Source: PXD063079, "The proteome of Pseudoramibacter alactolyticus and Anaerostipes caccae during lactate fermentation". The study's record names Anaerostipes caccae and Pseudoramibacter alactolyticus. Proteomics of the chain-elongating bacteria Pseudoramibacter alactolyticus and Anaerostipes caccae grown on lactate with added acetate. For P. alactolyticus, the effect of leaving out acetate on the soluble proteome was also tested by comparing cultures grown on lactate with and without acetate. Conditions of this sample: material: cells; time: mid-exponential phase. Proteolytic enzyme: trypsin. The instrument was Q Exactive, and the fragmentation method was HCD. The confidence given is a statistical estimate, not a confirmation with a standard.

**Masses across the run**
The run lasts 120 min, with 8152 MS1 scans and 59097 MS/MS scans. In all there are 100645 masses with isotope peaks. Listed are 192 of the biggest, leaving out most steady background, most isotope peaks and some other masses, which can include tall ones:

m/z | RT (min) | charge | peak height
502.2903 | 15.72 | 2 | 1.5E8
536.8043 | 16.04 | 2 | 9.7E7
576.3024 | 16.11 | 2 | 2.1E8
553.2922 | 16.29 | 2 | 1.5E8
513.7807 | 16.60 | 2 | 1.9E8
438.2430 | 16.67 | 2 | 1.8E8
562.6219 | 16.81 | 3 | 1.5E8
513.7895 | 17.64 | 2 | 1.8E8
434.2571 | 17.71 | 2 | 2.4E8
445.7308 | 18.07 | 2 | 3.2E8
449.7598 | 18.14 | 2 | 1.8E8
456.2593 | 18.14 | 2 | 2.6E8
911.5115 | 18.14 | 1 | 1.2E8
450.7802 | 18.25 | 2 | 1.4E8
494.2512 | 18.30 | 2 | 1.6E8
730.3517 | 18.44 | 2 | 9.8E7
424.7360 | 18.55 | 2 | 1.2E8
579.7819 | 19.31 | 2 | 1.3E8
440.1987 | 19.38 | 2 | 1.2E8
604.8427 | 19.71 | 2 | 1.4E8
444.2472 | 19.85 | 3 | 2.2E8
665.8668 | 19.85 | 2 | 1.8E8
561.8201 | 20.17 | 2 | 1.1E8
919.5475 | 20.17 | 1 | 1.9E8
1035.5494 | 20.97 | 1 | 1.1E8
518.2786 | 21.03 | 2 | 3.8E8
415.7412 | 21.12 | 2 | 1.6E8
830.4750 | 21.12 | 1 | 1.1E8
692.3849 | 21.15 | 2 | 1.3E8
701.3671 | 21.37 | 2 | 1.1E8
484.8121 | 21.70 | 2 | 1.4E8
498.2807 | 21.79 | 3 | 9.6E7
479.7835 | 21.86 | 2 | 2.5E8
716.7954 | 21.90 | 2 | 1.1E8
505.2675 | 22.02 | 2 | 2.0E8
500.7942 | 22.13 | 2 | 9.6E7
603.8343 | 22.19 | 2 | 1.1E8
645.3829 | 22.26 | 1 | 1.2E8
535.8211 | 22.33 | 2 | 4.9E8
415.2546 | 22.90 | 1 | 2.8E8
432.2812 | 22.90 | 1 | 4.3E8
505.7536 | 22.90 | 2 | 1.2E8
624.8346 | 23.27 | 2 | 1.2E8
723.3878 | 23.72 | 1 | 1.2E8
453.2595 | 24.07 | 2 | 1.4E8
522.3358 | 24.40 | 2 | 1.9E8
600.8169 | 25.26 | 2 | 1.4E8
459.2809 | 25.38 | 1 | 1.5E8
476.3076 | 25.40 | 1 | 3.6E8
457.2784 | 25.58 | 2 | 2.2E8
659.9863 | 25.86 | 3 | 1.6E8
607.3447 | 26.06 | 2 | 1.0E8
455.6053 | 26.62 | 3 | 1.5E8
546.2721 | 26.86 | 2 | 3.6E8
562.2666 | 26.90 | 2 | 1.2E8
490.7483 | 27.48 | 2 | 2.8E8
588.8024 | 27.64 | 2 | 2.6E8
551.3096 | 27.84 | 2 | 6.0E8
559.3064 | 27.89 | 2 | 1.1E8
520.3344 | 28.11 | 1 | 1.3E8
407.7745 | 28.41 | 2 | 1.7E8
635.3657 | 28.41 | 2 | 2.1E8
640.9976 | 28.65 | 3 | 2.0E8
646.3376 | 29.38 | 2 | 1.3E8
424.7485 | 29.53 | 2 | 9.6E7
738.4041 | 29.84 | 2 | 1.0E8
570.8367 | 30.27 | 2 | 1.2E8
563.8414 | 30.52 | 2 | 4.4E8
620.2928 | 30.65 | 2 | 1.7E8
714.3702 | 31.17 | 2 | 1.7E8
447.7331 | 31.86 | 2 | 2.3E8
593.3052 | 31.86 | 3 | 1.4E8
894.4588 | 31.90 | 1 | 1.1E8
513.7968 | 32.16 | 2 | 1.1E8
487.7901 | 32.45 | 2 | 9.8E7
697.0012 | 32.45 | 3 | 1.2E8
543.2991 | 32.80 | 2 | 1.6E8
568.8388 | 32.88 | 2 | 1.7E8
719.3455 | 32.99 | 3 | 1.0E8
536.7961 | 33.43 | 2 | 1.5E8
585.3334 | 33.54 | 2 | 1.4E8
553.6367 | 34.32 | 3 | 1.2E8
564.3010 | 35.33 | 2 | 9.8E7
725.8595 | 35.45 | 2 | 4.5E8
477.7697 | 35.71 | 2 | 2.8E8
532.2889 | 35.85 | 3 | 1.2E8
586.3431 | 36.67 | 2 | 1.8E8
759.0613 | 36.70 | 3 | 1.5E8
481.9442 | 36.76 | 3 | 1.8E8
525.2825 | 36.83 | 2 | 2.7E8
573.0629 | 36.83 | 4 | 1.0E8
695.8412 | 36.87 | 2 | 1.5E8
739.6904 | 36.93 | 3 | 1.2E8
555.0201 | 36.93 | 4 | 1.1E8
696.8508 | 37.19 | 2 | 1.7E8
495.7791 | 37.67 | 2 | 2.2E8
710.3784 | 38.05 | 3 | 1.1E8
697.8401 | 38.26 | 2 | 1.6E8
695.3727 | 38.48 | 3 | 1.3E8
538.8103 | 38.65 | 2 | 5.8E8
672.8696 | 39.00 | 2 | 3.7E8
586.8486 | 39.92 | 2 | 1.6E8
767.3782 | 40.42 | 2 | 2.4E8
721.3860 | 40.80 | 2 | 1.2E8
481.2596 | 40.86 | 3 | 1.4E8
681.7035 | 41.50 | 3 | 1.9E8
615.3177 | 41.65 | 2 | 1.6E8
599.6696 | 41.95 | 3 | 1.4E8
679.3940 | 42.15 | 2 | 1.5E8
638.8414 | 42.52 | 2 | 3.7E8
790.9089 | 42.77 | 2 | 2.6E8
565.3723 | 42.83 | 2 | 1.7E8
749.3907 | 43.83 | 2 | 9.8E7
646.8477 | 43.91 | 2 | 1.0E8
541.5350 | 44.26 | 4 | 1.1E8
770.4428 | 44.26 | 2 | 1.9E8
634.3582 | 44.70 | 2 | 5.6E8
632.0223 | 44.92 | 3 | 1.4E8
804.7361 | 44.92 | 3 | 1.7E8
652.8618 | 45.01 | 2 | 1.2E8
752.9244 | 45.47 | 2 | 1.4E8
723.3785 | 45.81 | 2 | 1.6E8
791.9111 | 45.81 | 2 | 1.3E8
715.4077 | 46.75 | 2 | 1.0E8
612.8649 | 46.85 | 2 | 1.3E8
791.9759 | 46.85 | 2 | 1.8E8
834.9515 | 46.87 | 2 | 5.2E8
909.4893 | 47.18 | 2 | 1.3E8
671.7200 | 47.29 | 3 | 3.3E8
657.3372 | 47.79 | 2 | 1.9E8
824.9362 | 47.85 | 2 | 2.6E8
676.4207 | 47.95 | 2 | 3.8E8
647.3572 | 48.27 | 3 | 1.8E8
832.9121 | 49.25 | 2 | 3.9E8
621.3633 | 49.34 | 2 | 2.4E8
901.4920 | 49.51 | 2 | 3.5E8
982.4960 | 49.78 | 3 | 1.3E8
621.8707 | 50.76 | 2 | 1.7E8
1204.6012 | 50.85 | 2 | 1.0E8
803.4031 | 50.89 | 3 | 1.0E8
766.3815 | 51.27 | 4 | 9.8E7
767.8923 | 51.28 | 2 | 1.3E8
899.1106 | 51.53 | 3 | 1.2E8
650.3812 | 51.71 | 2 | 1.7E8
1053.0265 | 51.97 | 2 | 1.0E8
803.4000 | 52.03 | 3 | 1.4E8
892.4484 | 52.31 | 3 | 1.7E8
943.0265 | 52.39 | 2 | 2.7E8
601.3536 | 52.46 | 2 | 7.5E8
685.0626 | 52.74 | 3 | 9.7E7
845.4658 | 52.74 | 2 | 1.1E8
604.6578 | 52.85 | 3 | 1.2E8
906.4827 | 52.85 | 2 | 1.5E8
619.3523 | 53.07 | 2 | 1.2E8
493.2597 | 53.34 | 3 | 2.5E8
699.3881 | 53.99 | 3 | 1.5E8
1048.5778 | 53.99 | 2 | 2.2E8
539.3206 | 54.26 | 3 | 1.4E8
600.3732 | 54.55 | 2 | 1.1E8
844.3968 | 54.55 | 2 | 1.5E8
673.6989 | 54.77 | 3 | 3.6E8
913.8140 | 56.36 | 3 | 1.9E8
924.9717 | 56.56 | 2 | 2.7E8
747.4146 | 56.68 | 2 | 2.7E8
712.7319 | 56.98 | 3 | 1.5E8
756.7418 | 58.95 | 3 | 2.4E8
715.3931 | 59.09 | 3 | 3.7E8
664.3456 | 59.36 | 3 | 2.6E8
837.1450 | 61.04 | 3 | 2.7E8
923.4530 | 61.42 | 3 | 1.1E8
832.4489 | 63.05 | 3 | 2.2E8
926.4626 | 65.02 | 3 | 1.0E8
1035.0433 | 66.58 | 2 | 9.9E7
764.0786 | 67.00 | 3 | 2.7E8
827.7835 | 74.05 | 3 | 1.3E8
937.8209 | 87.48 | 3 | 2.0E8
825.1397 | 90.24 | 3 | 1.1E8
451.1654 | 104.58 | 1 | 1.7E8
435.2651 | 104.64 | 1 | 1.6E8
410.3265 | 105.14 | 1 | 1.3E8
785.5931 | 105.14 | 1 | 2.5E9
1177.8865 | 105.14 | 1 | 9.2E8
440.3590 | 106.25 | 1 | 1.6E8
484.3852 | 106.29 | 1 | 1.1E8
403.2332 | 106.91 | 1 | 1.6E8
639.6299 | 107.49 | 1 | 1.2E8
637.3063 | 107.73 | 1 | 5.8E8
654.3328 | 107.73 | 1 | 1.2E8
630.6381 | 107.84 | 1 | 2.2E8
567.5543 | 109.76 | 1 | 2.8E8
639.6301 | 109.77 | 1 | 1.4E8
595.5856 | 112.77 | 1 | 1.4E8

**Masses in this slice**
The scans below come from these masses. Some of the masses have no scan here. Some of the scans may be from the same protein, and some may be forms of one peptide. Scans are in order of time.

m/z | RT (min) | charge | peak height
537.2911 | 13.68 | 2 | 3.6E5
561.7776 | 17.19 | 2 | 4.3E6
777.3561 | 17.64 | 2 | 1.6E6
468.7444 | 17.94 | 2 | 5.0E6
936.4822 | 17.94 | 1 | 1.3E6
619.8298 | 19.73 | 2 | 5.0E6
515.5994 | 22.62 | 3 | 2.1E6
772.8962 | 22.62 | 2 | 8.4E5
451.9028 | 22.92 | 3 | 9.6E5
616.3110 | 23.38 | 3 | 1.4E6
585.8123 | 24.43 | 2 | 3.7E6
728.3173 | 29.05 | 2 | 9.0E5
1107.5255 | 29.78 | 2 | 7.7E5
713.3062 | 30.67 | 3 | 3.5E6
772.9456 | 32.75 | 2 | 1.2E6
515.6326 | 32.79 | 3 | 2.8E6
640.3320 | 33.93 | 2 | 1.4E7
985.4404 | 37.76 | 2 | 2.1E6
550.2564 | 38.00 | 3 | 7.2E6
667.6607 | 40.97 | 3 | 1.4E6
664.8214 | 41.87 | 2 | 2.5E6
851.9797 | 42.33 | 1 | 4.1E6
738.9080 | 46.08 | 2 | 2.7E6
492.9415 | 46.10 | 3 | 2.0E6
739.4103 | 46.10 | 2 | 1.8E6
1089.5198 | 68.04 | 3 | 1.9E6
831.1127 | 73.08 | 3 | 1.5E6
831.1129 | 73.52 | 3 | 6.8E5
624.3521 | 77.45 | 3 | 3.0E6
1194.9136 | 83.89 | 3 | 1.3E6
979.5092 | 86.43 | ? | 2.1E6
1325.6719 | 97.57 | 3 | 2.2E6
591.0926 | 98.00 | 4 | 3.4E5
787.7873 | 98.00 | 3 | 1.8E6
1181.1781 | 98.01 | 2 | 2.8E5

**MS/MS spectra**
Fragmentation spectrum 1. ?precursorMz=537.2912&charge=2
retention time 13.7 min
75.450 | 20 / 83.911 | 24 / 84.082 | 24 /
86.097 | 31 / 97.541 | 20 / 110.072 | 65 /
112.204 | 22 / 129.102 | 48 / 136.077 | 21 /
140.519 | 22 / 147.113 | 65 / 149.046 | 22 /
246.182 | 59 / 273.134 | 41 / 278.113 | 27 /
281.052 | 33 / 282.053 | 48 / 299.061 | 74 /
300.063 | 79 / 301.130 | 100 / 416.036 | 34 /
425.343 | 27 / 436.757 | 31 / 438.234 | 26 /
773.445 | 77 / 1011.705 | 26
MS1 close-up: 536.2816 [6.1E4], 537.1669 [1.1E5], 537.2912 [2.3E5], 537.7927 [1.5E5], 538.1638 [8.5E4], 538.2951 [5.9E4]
Best hit: YHNIGKDVK [0.55]
Annotation: imm K-NH3 (84.082); imm L/I (86.097); imm H (110.072); y1-H2O (129.102); imm Y (136.077); y1 (147.113); y2 (246.182); a2 (273.134); b2 (301.130); y7 (773.445)

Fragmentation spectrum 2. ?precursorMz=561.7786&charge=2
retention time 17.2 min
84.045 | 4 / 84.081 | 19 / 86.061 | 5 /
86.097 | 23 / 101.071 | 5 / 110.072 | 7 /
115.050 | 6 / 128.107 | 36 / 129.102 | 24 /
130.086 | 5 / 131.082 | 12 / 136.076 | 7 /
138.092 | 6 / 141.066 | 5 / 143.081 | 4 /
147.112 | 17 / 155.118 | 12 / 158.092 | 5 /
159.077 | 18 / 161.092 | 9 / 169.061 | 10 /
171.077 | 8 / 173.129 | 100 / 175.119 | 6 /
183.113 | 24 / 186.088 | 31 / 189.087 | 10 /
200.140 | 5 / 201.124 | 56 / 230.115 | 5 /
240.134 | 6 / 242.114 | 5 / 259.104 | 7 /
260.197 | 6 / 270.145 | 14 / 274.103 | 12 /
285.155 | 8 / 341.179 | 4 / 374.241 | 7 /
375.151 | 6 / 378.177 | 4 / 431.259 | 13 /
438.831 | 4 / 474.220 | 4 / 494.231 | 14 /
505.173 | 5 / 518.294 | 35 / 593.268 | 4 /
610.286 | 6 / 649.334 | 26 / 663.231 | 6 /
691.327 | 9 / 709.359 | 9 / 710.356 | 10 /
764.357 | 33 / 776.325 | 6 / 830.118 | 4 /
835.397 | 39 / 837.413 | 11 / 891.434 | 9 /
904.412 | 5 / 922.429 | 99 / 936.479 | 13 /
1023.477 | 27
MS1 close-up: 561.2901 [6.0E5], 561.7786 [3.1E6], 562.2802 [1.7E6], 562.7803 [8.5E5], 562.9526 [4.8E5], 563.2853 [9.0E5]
Best hit: VTSADMSGNIK [0.99]
Annotation: imm K-NH3 (84.081); imm L/I (86.097); y1-H2O (129.102); y1-NH3 (130.086); internal SA-CO (131.082); internal SA-H2O (141.066); y1 (147.112); internal SA (159.077); internal TS-CO (161.092); internal TS-H2O (171.077); a2 (173.129); b2-H2O (183.113); internal TS (189.087); b2 (201.124); internal SGN (259.104); y2 (260.197); b3-H2O (270.145); internal SAD (274.103); internal GNI (285.155); b4-H2O (341.179); y3 (374.241); internal TSAD (375.151); y4 (431.259); b5 (474.220); y5 (518.294); y6 (649.334); y7 (764.357); y8 (835.397); y9-H2O (904.412); y9 (922.429); y10 (1023.477)

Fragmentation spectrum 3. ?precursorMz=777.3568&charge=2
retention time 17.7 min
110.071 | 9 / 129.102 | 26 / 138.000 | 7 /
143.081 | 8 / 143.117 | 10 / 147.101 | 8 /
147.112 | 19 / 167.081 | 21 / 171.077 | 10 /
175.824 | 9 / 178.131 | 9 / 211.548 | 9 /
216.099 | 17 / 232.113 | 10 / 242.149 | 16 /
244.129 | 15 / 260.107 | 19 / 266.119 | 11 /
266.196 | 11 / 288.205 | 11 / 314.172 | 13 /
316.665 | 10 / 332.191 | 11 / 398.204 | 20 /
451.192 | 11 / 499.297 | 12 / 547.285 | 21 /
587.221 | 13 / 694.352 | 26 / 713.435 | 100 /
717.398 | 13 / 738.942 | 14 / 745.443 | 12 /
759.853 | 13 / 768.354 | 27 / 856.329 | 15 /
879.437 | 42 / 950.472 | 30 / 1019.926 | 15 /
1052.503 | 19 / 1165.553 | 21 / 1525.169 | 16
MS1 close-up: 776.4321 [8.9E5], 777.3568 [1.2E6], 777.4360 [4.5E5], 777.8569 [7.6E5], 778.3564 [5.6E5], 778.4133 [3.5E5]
Best hit: QMENTAGQFNTNAK [0.99]
Annotation: y1-H2O (129.102); y1 (147.112); a2 (232.113); b2 (260.107); y3 (332.191); y5 (547.285); b5-NH3 (587.221); y6 (694.352); precursor-H2O(2+) (768.354); y8 (879.437); y9 (950.472); y11 (1165.553)

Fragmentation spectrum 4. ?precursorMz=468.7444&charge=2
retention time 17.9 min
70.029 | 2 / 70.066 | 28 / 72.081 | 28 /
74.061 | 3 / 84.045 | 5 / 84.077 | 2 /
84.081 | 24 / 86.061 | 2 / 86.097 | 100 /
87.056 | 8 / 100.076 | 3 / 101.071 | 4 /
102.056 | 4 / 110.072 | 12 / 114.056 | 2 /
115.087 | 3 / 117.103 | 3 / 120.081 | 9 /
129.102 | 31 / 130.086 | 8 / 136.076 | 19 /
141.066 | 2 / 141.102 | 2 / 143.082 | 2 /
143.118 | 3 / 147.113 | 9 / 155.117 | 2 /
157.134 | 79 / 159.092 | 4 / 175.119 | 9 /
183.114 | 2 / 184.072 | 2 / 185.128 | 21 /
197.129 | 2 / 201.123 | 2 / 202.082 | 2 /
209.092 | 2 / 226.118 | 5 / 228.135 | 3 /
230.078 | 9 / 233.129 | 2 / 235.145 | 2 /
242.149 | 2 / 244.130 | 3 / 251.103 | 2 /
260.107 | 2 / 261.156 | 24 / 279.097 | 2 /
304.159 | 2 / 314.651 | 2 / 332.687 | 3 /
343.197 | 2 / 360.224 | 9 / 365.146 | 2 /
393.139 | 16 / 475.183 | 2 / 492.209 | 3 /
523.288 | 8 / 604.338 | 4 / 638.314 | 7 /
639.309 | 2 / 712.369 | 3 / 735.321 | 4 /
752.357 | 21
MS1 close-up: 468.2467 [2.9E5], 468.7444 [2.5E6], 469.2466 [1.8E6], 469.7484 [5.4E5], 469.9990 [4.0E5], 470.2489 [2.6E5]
Best hit: ALNDYVNK [0.99]
Annotation: imm V (72.081); imm K-NH3 (84.081); imm L/I (86.097); imm N (87.056); y1-H2O (129.102); y1-NH3 (130.086); imm Y (136.076); y1 (147.113); a2 (157.134); b2 (185.128); internal ND-CO (202.082); internal LN (228.135); internal ND (230.078); y2-NH3 (244.130); internal DY-CO (251.103); y2 (261.156); internal DY (279.097); y3-NH3 (343.197); y3 (360.224); internal NDY (393.139); internal NDYV (492.209); y4 (523.288); y5 (638.314); y6 (752.357)

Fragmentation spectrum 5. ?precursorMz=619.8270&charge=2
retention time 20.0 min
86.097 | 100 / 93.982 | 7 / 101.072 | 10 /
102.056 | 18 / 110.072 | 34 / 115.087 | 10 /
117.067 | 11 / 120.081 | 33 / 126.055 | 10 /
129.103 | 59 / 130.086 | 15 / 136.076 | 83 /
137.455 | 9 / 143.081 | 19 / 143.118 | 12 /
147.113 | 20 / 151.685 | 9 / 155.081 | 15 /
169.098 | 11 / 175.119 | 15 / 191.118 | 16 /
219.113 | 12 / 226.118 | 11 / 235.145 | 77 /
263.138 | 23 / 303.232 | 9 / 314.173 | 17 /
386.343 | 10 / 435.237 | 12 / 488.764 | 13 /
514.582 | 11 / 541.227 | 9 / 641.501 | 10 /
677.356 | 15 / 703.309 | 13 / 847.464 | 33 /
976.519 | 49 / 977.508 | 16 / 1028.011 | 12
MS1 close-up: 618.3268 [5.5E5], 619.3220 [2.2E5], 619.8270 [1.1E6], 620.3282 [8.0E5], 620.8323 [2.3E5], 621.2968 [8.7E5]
Best hit: VYEGIELC(cam)KK [0.99]
Annotation: imm L/I (86.097); imm E (102.056); y1-H2O (129.103); y1-NH3 (130.086); imm Y (136.076); y1 (147.113); a2 (235.145); b2 (263.138); y3 (435.237); y8(2+) (488.764); y5 (677.356); y7 (847.464); y8 (976.519)

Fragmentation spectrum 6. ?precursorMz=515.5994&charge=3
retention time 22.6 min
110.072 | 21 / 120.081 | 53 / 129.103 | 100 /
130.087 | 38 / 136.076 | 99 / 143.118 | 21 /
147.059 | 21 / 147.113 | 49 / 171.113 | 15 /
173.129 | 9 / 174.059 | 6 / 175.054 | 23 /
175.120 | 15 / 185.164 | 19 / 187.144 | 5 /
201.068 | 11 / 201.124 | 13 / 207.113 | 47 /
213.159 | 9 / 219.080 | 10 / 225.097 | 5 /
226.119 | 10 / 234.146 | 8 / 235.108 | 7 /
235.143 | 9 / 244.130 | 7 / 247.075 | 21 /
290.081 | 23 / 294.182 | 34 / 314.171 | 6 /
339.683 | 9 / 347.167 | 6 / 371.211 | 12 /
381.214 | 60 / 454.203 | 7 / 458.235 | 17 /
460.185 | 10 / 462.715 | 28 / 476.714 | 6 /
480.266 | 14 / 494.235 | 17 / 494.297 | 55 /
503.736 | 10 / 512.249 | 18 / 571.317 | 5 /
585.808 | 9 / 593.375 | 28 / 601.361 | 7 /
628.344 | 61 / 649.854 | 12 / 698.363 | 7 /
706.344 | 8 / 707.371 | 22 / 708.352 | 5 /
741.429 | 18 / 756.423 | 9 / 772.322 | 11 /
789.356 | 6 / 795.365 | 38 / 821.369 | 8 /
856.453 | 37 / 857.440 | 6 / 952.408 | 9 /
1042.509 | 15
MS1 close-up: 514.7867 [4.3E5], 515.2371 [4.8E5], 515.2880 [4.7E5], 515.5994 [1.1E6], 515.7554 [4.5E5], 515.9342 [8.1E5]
Best hit: MDKKGDNYVISFK [0.99]
Annotation: imm F (120.081); y1-H2O (129.103); y1-NH3 (130.087); imm Y (136.076); y1 (147.113); internal IS-CO (173.129); internal VI-CO (185.164); internal IS (201.124); internal SF-CO (207.113); internal VI (213.159); a2 (219.080); internal SF (235.108); internal DK (244.130); b2 (247.075); y2 (294.182); y3 (381.214); b8(2+) (476.714); y4 (494.297); y10(2+) (585.808); y5 (593.375); y11(2+) (649.854); y12-H2O(2+) (698.363); y12(2+) (707.371); y6 (756.423); b7-NH3 (772.322); b7 (789.356); b8 (952.408); y9 (1042.509)

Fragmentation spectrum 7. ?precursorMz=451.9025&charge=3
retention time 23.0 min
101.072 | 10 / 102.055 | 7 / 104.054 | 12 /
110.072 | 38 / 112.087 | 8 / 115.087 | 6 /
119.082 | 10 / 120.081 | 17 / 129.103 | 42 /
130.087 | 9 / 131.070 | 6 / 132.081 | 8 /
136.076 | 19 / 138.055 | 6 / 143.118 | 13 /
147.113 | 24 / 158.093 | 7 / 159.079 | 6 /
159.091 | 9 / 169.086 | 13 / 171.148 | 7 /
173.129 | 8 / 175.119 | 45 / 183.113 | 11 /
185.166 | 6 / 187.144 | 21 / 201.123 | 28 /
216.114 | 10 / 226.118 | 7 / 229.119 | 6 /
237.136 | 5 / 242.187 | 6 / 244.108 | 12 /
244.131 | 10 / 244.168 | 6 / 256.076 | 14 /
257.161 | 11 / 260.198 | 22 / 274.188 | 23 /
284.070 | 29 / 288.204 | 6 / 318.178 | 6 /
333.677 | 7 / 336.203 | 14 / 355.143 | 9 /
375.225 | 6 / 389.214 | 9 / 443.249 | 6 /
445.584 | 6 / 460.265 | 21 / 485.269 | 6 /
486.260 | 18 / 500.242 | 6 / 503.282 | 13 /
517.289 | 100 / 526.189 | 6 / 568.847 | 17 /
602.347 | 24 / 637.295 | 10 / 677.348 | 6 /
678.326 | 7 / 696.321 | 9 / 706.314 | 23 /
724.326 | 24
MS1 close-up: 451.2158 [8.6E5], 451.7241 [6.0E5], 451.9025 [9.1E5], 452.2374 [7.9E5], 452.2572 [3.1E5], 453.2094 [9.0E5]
Best hit: VVHEDGSIGWVR [0.99]
Annotation: imm E (102.055); imm H (110.072); imm R-NH3 (112.087); y1-NH3 (158.093); imm W (159.091); a2 (171.148); y1 (175.119); y2-NH3 (257.161); y2 (274.188); b3 (336.203); y3 (460.265); y4 (517.289); b6 (637.295); precursor(2+) (677.348); b7-H2O (706.314); b7 (724.326)

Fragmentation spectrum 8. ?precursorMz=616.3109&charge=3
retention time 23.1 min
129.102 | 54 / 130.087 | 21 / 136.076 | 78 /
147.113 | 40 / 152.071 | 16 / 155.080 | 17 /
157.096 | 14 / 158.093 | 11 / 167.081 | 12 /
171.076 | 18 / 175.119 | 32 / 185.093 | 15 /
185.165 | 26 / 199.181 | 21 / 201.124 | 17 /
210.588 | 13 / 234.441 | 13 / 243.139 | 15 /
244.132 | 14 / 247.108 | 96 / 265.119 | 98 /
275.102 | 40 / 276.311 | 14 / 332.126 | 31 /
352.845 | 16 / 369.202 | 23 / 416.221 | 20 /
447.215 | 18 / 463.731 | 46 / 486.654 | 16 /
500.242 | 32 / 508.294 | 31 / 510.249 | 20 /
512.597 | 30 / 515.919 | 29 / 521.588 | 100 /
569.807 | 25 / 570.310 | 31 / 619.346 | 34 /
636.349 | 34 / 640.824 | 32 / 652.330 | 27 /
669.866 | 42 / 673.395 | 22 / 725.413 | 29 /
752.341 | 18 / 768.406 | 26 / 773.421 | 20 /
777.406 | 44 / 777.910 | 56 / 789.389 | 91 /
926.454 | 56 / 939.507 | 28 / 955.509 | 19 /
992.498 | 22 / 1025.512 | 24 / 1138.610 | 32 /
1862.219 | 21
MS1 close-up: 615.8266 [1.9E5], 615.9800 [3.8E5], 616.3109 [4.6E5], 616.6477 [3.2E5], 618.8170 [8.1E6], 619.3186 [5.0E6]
Best hit: EYGGTTVLVHHDSGFVK at M+1 [0.99]
Annotation: y1-H2O (129.102); y1-NH3 (130.087); imm Y (136.076); y1 (147.113); internal TV (201.124); a2 (265.119); b2-H2O (275.102); b3-H2O (332.126); y8(2+) (463.731); y10(2+) (569.807); y10(2+) M+1 (570.310); y11(2+) (619.346); y6 (652.330); y12(2+) (669.866); y15-H2O(2+) (768.406); y15(2+) (777.406); y15(2+) M+1 (777.910); y7 (789.389); y8 (926.454); y9 (1025.512); y10 (1138.610)

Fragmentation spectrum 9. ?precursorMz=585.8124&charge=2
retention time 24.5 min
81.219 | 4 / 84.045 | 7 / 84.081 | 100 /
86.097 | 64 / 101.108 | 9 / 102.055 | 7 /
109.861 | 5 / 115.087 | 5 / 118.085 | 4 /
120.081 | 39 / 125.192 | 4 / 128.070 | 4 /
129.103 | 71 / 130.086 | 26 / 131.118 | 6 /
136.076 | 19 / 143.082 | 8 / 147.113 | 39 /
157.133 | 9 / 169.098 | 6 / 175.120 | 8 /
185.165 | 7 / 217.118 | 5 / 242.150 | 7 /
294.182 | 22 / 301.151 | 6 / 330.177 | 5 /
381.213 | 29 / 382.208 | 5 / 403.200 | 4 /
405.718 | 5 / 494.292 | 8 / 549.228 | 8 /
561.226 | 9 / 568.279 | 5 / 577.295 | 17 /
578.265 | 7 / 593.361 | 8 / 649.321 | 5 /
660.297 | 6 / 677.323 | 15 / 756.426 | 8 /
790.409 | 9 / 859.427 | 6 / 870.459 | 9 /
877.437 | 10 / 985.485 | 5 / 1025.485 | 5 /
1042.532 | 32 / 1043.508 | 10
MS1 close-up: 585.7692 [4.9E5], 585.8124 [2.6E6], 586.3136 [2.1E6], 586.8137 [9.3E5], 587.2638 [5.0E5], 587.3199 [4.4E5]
Relative to scan 6, this peptide measures about 374.17 Da lighter. The peaks in common include scan 6's y1, y2, y3, y4, y5, y6 and y9.
Best hit: KGDNYVISFK [0.99]
Annotation: imm K-NH3 (84.081); imm L/I (86.097); a1 (101.108); imm F (120.081); y1-H2O (129.103); y1-NH3 (130.086); imm Y (136.076); y1 (147.113); b2-NH3 (169.098); y2 (294.182); b3 (301.151); y3 (381.213); y4 (494.292); b5-NH3 (561.226); precursor-NH3(2+) (577.295); b5 (578.265); y5 (593.361); b6-NH3 (660.297); b6 (677.323); y6 (756.426); b7 (790.409); b8-H2O (859.427); y7 (870.459); b8 (877.437); y8 (985.485); y9-NH3 (1025.485); y9 (1042.532)

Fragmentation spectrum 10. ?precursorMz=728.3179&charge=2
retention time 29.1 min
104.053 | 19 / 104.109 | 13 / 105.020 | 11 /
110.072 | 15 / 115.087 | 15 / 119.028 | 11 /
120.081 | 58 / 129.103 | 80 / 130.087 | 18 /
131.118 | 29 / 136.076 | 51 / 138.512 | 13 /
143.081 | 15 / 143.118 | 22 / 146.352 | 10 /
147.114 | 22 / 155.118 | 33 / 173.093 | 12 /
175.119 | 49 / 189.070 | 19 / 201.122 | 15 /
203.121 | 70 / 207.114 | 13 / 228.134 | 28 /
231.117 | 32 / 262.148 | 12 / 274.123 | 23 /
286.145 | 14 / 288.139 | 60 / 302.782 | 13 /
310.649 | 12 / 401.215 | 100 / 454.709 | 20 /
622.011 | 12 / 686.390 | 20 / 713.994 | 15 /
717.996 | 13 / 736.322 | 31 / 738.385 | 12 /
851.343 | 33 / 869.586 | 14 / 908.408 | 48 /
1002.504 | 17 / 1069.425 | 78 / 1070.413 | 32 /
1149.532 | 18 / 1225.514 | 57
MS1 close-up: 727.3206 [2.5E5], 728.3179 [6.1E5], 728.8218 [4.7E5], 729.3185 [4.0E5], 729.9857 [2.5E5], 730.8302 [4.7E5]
Best hit: VMGVSMDYGDPER [0.99]
Annotation: imm M (104.053); imm Y (136.076); y1 (175.119); internal MG (189.070); a2 (203.121); b2 (231.117); b3 (288.139); y3 (401.215); y6 (736.322); y7 (851.343); y9 (1069.425); y11 (1225.514)

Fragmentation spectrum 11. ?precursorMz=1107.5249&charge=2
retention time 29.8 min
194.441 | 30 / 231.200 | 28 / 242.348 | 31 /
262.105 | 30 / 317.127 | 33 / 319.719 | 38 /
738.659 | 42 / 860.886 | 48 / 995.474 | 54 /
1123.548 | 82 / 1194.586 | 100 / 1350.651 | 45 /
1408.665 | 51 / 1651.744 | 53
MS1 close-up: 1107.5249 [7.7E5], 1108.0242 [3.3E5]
Best hit: IMGQMNSTGVAGAGTNYADQVK at M+1 [0.60]
Annotation: internal MGQ (317.127); y9 (995.474); y11 (1123.548); y12 (1194.586); y14 (1350.651)

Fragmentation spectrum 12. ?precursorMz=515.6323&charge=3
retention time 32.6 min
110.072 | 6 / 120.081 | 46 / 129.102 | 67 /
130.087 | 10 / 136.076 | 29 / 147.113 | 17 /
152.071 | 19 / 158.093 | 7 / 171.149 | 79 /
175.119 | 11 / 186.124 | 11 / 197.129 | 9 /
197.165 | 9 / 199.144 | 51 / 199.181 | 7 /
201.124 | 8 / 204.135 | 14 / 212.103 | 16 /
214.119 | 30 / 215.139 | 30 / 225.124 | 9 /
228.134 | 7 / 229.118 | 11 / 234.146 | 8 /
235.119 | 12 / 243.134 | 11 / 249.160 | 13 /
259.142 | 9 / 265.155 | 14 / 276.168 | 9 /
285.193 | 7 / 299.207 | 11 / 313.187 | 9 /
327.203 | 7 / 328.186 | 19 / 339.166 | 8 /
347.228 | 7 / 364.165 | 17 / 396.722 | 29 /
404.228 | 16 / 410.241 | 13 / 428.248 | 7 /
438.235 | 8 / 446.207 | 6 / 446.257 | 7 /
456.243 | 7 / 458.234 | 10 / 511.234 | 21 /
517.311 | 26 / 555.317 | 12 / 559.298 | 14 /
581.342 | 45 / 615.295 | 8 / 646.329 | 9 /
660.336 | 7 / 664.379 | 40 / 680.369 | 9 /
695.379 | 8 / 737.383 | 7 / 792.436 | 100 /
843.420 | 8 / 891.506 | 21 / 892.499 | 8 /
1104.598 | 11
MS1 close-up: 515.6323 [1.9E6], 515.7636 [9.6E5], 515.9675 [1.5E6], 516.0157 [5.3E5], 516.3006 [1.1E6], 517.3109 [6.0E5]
Best hit: VVELGGVVPNPHLSK [0.99]
Annotation: imm H (110.072); y1-H2O (129.102); y1-NH3 (130.087); y1 (147.113); a2 (171.149); b2 (199.144); internal GGV (214.119); internal LGG (228.134); y2 (234.146); internal GGVV (313.187); internal LGGV (327.203); b3 (328.186); y3 (347.228); y7(2+) (396.722); internal VVPN (410.241); y8(2+) (446.257); b6 (555.317); internal PNPHL (559.298); y5 (581.342); internal PNPHLS (646.329); y6 (695.379); y7 (792.436); y8 (891.506)

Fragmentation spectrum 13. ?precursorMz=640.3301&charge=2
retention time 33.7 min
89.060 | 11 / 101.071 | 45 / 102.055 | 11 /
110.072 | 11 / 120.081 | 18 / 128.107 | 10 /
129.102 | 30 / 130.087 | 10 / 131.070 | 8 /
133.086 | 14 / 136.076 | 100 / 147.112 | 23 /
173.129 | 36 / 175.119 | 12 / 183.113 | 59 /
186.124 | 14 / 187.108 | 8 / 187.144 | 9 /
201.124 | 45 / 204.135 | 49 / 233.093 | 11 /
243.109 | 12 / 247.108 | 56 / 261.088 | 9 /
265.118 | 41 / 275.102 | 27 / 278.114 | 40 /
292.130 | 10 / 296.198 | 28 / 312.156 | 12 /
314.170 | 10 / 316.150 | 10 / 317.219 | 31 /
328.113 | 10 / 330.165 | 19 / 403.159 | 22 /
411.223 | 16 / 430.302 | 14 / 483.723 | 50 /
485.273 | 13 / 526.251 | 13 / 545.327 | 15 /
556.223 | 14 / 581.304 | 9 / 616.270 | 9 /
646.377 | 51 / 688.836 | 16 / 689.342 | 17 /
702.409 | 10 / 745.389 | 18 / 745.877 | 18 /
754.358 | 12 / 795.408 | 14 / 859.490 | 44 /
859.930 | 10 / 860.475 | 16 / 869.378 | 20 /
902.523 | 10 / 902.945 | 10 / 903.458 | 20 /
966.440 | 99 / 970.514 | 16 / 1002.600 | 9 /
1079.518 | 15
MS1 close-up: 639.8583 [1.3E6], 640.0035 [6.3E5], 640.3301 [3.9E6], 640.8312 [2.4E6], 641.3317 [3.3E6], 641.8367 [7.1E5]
Best hit: VTLPDDLDTYK [0.90]
Annotation: y1-H2O (129.102); y1-NH3 (130.087); imm Y (136.076); y1 (147.112); a2 (173.129); b2-H2O (183.113); b2 (201.124); b3-H2O (296.198); internal LDT-H2O (312.156); internal PDD (328.113); internal LDT (330.165); y3 (411.223); y8(2+) (483.723); y4 (526.251); internal PDDLD (556.223); y6 (754.358); y7 (869.378); y8 (966.440); y9 (1079.518)
Likely interfering peptide: EYQNVTDILGK (2+, m/z 640.33): y2 (204.135); y3 (317.219); y4 (430.302); y5 (545.327); y6 (646.377); y8 (859.490)

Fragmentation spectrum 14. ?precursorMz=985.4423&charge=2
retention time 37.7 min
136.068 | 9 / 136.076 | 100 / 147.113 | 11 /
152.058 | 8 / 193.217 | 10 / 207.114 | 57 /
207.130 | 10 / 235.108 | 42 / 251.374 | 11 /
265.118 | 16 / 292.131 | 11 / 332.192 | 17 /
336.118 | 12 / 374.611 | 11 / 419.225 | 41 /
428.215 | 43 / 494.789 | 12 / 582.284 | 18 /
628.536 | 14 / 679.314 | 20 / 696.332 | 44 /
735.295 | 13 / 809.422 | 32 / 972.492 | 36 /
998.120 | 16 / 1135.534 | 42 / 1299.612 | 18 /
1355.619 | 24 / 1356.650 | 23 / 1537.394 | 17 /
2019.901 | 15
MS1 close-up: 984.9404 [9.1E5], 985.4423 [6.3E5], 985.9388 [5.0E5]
Best hit: AYYTDGYYYINYSGQK at M+1 [0.99]
Annotation: imm Y (136.076); y1 (147.113); a2 (207.114); b2 (235.108); internal YT (265.118); y3 (332.192); internal DGY (336.118); y4 (419.225); y5 (582.284); y6-NH3 (679.314); y6 (696.332); y7 (809.422); y8 (972.492); y9 (1135.534); y11 (1355.619)

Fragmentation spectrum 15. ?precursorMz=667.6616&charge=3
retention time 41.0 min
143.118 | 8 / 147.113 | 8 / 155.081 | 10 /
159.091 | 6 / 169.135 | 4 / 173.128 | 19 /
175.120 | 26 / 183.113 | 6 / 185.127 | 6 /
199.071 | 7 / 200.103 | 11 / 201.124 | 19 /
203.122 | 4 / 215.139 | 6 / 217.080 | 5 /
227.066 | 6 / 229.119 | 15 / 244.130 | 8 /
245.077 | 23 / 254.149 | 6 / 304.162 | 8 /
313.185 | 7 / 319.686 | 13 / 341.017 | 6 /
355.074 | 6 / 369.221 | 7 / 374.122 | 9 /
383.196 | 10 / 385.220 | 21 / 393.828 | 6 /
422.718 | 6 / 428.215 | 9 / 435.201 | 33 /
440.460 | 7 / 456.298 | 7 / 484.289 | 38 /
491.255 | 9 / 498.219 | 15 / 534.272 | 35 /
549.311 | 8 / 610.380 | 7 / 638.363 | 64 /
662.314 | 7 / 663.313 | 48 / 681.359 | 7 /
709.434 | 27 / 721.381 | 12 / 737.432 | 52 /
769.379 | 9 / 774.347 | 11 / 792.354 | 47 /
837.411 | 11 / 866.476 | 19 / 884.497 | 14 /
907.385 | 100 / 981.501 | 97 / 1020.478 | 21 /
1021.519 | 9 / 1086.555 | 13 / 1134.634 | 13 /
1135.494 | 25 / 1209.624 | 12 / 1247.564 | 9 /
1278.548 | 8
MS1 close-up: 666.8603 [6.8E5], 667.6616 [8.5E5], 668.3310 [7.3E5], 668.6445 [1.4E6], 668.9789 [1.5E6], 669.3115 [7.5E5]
Best hit: LRDVPGVEDLDEEVMER [0.99]
Annotation: internal PG (155.081); y1 (175.120); internal VE-CO (201.124); internal ED-CO (217.080); internal ED-H2O (227.066); internal VE (229.119); internal ED (245.077); internal VPG (254.149); y2 (304.162); b6(2+) (319.686); b7(2+) (369.221); internal DEE (374.122); internal PGVE (383.196); b3 (385.220); y3 (435.201); b4 (484.289); b9(2+) (491.255); internal PGVED (498.219); y4 (534.272); b6 (638.363); y5 (663.313); a7 (709.434); b7 (737.432); y6-H2O (774.347); y6 (792.354); b8 (866.476); y7 (907.385); b9 (981.501); y8 (1020.478); y9 (1135.494); b11 (1209.624)

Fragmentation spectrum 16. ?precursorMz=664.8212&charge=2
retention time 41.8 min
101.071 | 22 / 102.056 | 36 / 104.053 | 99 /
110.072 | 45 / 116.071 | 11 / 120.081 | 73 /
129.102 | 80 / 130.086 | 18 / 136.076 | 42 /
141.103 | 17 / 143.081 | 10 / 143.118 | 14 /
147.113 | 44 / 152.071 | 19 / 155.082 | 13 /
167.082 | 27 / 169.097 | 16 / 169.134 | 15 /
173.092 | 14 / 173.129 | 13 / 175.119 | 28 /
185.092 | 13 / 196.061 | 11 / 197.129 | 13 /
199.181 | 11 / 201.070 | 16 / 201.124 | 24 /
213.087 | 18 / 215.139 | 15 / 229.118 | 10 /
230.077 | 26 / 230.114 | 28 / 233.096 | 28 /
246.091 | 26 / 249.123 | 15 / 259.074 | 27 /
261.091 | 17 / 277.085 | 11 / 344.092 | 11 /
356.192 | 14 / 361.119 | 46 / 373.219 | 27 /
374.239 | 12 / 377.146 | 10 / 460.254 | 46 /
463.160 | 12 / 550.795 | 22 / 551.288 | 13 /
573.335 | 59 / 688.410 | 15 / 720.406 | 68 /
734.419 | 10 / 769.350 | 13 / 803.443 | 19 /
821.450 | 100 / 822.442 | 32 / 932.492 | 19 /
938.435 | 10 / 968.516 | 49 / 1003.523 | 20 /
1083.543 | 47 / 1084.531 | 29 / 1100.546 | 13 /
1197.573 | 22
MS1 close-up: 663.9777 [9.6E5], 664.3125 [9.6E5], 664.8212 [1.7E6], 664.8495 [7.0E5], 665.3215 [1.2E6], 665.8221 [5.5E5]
Best hit: MNDFTFLSPTR [0.99]
Annotation: imm M (104.053); imm F (120.081); internal SP-H2O (167.082); internal LS-CO (173.129); y1 (175.119); internal SP (185.092); internal LS (201.124); internal ND (230.077); b2 (246.091); internal FT (249.123); b3-NH3 (344.092); y3-NH3 (356.192); b3 (361.119); y3 (373.219); internal NDF (377.146); y4 (460.254); y5 (573.335); y6 (720.406); y7-H2O (803.443); y7 (821.450); y8 (968.516); y9 (1083.543); y10 (1197.573)

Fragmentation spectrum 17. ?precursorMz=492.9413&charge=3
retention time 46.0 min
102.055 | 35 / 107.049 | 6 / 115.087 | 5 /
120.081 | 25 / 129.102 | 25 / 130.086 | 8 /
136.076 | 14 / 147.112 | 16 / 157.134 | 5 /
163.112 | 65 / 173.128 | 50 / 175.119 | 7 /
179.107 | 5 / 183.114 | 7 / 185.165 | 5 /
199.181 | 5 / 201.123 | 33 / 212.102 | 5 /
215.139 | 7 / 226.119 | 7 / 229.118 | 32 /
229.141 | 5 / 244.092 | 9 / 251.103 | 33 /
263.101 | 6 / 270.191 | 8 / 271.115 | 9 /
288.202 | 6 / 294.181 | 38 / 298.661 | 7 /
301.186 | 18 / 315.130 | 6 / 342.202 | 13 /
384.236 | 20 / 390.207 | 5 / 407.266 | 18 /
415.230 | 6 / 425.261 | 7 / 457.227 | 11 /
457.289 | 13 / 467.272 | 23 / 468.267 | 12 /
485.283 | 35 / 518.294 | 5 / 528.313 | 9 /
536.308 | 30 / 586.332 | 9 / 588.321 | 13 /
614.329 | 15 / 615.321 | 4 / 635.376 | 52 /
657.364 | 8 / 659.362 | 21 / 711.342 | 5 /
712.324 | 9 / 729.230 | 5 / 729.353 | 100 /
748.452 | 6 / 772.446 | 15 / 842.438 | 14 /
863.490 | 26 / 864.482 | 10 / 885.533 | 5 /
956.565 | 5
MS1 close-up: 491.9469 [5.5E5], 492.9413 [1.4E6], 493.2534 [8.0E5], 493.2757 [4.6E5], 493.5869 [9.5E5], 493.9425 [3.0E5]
Best hit: RLNTEDIVEIFK [0.99]
Annotation: imm E (102.055); imm F (120.081); y1-H2O (129.102); y1-NH3 (130.086); y1 (147.112); internal DI-CO (201.123); internal DI (229.118); b2 (270.191); y2 (294.181); b5-H2O(2+) (298.661); internal IVE (342.202); b3 (384.236); y3 (407.266); internal EDIV (457.227); a4 (457.289); b4-H2O (467.272); b4 (485.283); y4-H2O (518.294); y4 (536.308); a5 (586.332); b5 (614.329); y5 (635.376); b6-H2O (711.342); b6-NH3 (712.324); b6 (729.353); b7 (842.438); y7 (863.490)

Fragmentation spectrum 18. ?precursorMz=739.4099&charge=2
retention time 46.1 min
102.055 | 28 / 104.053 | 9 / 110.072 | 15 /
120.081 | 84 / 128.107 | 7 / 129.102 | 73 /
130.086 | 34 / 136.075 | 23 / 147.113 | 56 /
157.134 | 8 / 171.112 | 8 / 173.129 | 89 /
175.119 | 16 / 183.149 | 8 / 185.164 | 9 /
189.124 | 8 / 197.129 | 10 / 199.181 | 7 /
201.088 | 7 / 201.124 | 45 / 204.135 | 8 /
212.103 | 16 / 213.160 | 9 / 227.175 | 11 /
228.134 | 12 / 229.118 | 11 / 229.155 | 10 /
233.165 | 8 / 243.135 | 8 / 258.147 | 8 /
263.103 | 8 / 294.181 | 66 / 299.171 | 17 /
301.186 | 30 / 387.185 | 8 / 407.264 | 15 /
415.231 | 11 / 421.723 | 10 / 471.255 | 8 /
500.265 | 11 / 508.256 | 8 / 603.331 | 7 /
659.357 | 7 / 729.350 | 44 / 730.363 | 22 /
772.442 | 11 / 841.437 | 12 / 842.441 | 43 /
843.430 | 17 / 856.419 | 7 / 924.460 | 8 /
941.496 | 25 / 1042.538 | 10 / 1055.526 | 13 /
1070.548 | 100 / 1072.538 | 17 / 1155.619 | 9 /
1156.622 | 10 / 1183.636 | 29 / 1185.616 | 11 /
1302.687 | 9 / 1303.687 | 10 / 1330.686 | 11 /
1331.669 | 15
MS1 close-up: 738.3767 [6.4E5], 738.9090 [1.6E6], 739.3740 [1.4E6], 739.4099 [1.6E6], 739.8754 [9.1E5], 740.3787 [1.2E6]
Best hit: RLNTEDIVEIFK at M+1 [0.99]
Annotation: imm E (102.055); imm F (120.081); y1-H2O (129.102); y1-NH3 (130.086); y1 (147.113); internal IV-CO (185.164); internal DI-CO (201.124); internal IV (213.160); internal LN (228.134); internal DI (229.118); internal EI (243.135); y2 (294.181); y3 (407.264); b7(2+) (421.723); b8(2+) (471.255); b6 (729.350); b7 (842.441); b8 (941.496); b9 (1070.548); b10 (1183.636); y11-H2O (1302.687); y11-NH3 (1303.687); b11 (1330.686)

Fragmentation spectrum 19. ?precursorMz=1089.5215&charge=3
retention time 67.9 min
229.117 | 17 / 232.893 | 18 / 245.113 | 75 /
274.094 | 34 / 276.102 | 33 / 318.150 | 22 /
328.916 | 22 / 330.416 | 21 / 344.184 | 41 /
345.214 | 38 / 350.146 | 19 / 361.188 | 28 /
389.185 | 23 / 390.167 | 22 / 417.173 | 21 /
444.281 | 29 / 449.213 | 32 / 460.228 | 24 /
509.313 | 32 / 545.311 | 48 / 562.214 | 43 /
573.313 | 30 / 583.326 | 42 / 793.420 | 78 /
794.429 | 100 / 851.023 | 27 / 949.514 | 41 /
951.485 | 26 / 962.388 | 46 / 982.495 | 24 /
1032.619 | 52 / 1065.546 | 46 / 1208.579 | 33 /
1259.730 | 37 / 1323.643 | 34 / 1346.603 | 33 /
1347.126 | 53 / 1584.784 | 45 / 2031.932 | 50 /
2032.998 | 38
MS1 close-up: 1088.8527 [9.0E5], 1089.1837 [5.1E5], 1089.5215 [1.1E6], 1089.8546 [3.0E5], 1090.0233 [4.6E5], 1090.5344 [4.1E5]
Best hit: AIAM(ox)GLPYEGDVWDFFIEEDGVPHDVPTK at M+3 [0.60]
Annotation: y3 (345.214); y4 (444.281); b5 (460.228); b6-CH4SO (509.313); a6 (545.311); b6 (573.313); y7 (793.420); y7 M+1 (794.429); y9 (949.514)

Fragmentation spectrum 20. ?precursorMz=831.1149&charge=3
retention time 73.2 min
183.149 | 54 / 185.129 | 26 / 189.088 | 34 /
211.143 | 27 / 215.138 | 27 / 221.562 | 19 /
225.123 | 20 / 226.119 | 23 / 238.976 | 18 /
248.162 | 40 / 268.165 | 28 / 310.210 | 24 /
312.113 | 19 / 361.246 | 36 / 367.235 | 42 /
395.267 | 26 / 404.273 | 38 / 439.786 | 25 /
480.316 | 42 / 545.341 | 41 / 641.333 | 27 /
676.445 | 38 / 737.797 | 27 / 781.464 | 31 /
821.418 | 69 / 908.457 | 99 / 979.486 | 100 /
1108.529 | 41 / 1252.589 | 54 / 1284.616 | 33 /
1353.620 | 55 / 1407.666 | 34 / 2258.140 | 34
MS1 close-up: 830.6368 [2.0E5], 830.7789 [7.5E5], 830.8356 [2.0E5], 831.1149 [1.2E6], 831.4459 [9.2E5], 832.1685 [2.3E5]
Best hit: STPLGVILTIAATGSEASNSC(cam)VITK at M+1 [0.90]
Annotation: internal PL-CO (183.149); internal IA (185.129); b2 (189.088); internal PL (211.143); internal LT (215.138); y2 (248.162); internal PLG (268.165); y3 (361.246); internal PLGV (367.235); internal PLGVI (480.316); y7 (821.418); y8 (908.457); y9 (979.486); y10 (1108.529); y12 (1252.589); y13 (1353.620); y14-NH3 (1407.666)

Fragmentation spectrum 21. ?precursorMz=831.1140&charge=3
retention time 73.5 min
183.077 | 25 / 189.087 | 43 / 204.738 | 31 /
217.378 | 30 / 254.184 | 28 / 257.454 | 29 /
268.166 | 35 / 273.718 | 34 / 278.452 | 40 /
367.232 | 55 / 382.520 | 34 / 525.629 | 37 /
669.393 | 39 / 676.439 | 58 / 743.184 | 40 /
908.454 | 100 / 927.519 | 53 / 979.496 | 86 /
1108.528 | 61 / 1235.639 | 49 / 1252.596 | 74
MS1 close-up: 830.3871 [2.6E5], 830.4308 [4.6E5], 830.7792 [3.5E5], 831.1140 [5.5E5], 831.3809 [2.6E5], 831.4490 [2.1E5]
Best hit: STPLGVILTIAATGSEASNSC(cam)VITK at M+1 [0.60]
Annotation: b2 (189.087); internal PLG (268.166); y8 (908.454); y9 (979.496); y10 (1108.528); y12 (1252.596)

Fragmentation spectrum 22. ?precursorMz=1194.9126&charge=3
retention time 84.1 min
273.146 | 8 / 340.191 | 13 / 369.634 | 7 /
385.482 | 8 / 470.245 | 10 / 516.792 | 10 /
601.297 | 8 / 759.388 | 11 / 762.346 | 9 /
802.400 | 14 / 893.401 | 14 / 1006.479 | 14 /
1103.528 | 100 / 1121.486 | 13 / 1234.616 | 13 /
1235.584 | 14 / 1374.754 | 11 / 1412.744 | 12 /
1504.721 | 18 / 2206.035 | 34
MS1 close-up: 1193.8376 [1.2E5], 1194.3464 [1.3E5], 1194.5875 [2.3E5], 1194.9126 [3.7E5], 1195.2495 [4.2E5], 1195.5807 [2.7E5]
Best hit: FAIENPELTM(ox)TLPPFQTAC(cam)GIIDIMSHSFER at M+1 [0.50] or FAIENP(ox)ELTMTLPPFQTAC(cam)GIIDIMSHSFER at M+1 [0.05]
Positional isomers that this scan does not fully resolve.
Annotation, taking the likeliest candidate: y6 (762.346); y7 (893.401); y8 (1006.479); y19(2+) (1103.528); y9 (1121.486); y19 (2206.035)

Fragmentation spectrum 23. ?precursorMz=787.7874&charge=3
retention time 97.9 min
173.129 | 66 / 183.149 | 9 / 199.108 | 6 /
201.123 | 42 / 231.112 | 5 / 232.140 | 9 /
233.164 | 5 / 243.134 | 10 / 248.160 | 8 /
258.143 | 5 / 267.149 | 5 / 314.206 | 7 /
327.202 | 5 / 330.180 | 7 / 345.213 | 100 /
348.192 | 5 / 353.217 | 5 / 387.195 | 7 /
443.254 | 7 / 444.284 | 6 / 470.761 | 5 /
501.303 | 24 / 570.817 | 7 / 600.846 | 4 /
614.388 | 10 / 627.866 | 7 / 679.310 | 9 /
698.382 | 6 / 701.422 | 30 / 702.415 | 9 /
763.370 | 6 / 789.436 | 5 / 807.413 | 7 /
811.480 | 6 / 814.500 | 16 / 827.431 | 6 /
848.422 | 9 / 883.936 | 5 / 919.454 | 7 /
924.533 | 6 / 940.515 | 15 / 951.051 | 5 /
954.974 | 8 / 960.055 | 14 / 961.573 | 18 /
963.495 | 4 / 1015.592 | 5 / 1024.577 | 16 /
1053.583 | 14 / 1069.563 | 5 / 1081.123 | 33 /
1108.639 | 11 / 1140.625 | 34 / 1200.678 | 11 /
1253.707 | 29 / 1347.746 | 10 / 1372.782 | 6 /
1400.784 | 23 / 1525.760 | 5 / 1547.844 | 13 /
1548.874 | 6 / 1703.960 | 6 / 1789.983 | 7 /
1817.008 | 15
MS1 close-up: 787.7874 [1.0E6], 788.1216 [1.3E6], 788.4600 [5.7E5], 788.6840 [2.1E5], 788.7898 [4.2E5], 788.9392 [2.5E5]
Best hit: TVLEAIDRLELFFLSLGVPTK [0.99]
Annotation: a2 (173.129); internal PT (199.108); b2 (201.123); internal LE (243.134); y2 (248.160); internal SLG (258.143); b3 (314.206); y3-H2O (327.202); internal FLS-H2O (330.180); y3 (345.213); internal FLS (348.192); b4 (443.254); y4 (444.284); y5 (501.303); b10(2+) (570.817); y6 (614.388); y7 (701.422); y8 (814.500); y16(2+) (924.533); y17-H2O(2+) (951.051); y17(2+) (960.055); y9 (961.573); y18(2+) (1024.577); y19(2+) (1081.123); y10 (1108.639); b10 (1140.625); b11 (1253.707); a12 (1372.782); b12 (1400.784); b13 (1547.844)

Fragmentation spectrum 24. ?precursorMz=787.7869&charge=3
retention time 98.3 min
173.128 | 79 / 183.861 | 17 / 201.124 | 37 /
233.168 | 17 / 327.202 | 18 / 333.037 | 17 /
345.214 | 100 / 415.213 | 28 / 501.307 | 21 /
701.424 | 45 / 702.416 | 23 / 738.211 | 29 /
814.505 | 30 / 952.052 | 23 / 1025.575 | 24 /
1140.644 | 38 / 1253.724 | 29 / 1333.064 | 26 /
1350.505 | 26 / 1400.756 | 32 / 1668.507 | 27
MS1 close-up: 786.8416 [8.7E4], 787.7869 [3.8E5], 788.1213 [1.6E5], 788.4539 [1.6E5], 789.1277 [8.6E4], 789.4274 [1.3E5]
The same precursor as scan 23 and at about the same time. Recurring here: that scan's b2, b10, b11, y3, y5, y7 and y8.
Best hit: TVLEAIDRLELFFLSLGVPTK [0.90]
Annotation: a2 (173.128); b2 (201.124); y3-H2O (327.202); y3 (345.214); y5 (501.307); y7 (701.424); y8 (814.505); b10 (1140.644); b11 (1253.724)

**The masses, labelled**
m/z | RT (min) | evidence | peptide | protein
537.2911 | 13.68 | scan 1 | YHNIGKDVK (uncertain) | Lipoprotein (B0M9K7), if the peptide is right
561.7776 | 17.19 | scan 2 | VTSADMSGNIK | Lipoprotein (B0M9K7)
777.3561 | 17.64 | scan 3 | QMENTAGQFNTNAK | Lipoprotein (B0M9K7)
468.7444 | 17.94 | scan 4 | ALNDYVNK | Lipoprotein (B0M9K7)
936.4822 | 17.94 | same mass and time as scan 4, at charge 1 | ALNDYVNK | Lipoprotein (B0M9K7)
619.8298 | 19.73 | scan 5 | VYEGIELC(cam)KK | Alcohol dehydrogenase, iron-dependent (B0MDG1)
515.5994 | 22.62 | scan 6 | MDKKGDNYVISFK | Lipoprotein (B0M9K7)
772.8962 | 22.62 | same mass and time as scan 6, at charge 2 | MDKKGDNYVISFK | Lipoprotein (B0M9K7)
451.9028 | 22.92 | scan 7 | VVHEDGSIGWVR | Alcohol dehydrogenase, iron-dependent (B0MDG1)
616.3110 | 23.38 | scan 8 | EYGGTTVLVHHDSGFVK at M+1 | Alcohol dehydrogenase, iron-dependent (B0MDG1)
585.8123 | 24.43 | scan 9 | KGDNYVISFK | Lipoprotein (B0M9K7)
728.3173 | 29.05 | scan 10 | VMGVSMDYGDPER | Alcohol dehydrogenase, iron-dependent (B0MDG1)
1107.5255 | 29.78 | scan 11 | IMGQMNSTGVAGAGTNYADQVK at M+1 (uncertain) | Lipoprotein (B0M9K7), if the peptide is right
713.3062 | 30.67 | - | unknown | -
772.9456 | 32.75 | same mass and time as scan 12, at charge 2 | VVELGGVVPNPHLSK | Alcohol dehydrogenase, iron-dependent (B0MDG1)
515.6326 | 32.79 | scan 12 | VVELGGVVPNPHLSK | Alcohol dehydrogenase, iron-dependent (B0MDG1)
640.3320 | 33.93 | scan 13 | VTLPDDLDTYK | Lipoprotein (B0M9K7)
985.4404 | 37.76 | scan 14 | AYYTDGYYYINYSGQK at M+1 | Lipoprotein (B0M9K7)
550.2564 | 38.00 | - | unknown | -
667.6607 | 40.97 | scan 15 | LRDVPGVEDLDEEVMER | Alcohol dehydrogenase, iron-dependent (B0MDG1)
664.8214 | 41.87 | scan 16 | MNDFTFLSPTR | Alcohol dehydrogenase, iron-dependent (B0MDG1)
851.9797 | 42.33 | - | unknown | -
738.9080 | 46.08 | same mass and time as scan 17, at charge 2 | RLNTEDIVEIFK | Alcohol dehydrogenase, iron-dependent (B0MDG1)
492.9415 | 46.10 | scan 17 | RLNTEDIVEIFK | Alcohol dehydrogenase, iron-dependent (B0MDG1)
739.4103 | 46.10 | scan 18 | RLNTEDIVEIFK at M+1 | Alcohol dehydrogenase, iron-dependent (B0MDG1)
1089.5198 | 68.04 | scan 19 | AIAM(ox)GLPYEGDVWDFFIEEDGVPHDVPTK at M+3 (uncertain) | Alcohol dehydrogenase, iron-dependent (B0MDG1), if the peptide is right
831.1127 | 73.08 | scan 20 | STPLGVILTIAATGSEASNSC(cam)VITK at M+1 | Alcohol dehydrogenase, iron-dependent (B0MDG1)
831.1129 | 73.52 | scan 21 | STPLGVILTIAATGSEASNSC(cam)VITK at M+1 (uncertain) | Alcohol dehydrogenase, iron-dependent (B0MDG1), if the peptide is right
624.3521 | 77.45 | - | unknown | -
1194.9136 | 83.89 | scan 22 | FAIENPELTM(ox)TLPPFQTAC(cam)GIIDIMSHSFER at M+1 (uncertain) | Alcohol dehydrogenase, iron-dependent (B0MDG1), if the peptide is right
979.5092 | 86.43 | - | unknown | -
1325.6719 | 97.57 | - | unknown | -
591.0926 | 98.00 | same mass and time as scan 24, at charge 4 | TVLEAIDRLELFFLSLGVPTK | Alcohol dehydrogenase, iron-dependent (B0MDG1)
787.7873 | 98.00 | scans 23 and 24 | TVLEAIDRLELFFLSLGVPTK | Alcohol dehydrogenase, iron-dependent (B0MDG1)
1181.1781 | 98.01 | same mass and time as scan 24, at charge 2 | TVLEAIDRLELFFLSLGVPTK | Alcohol dehydrogenase, iron-dependent (B0MDG1)

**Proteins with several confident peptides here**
- Scans 2, 3, 4, 6, 9, 13 and 14: 7 peptides of Lipoprotein (ANACAC_00130, B0M9K7, Anaerostipes caccae). These scans cover residues 42-52, 102-117, 130-143, 150-162, 167-174 and 248-258 of its 274 residues. Scans 1 and 11 may belong here too.
- Scans 5, 7, 8, 10, 12, 15, 16, 17, 18, 20, 23 and 24: 10 peptides of Alcohol dehydrogenase, iron-dependent (ANACAC_01604, B0MDG1, Anaerostipes caccae). These scans cover residues 1-11, 28-44, 63-87, 136-160, 319-369 and 376-399 of its 402 residues. Scans 19, 21 and 22 may belong here too.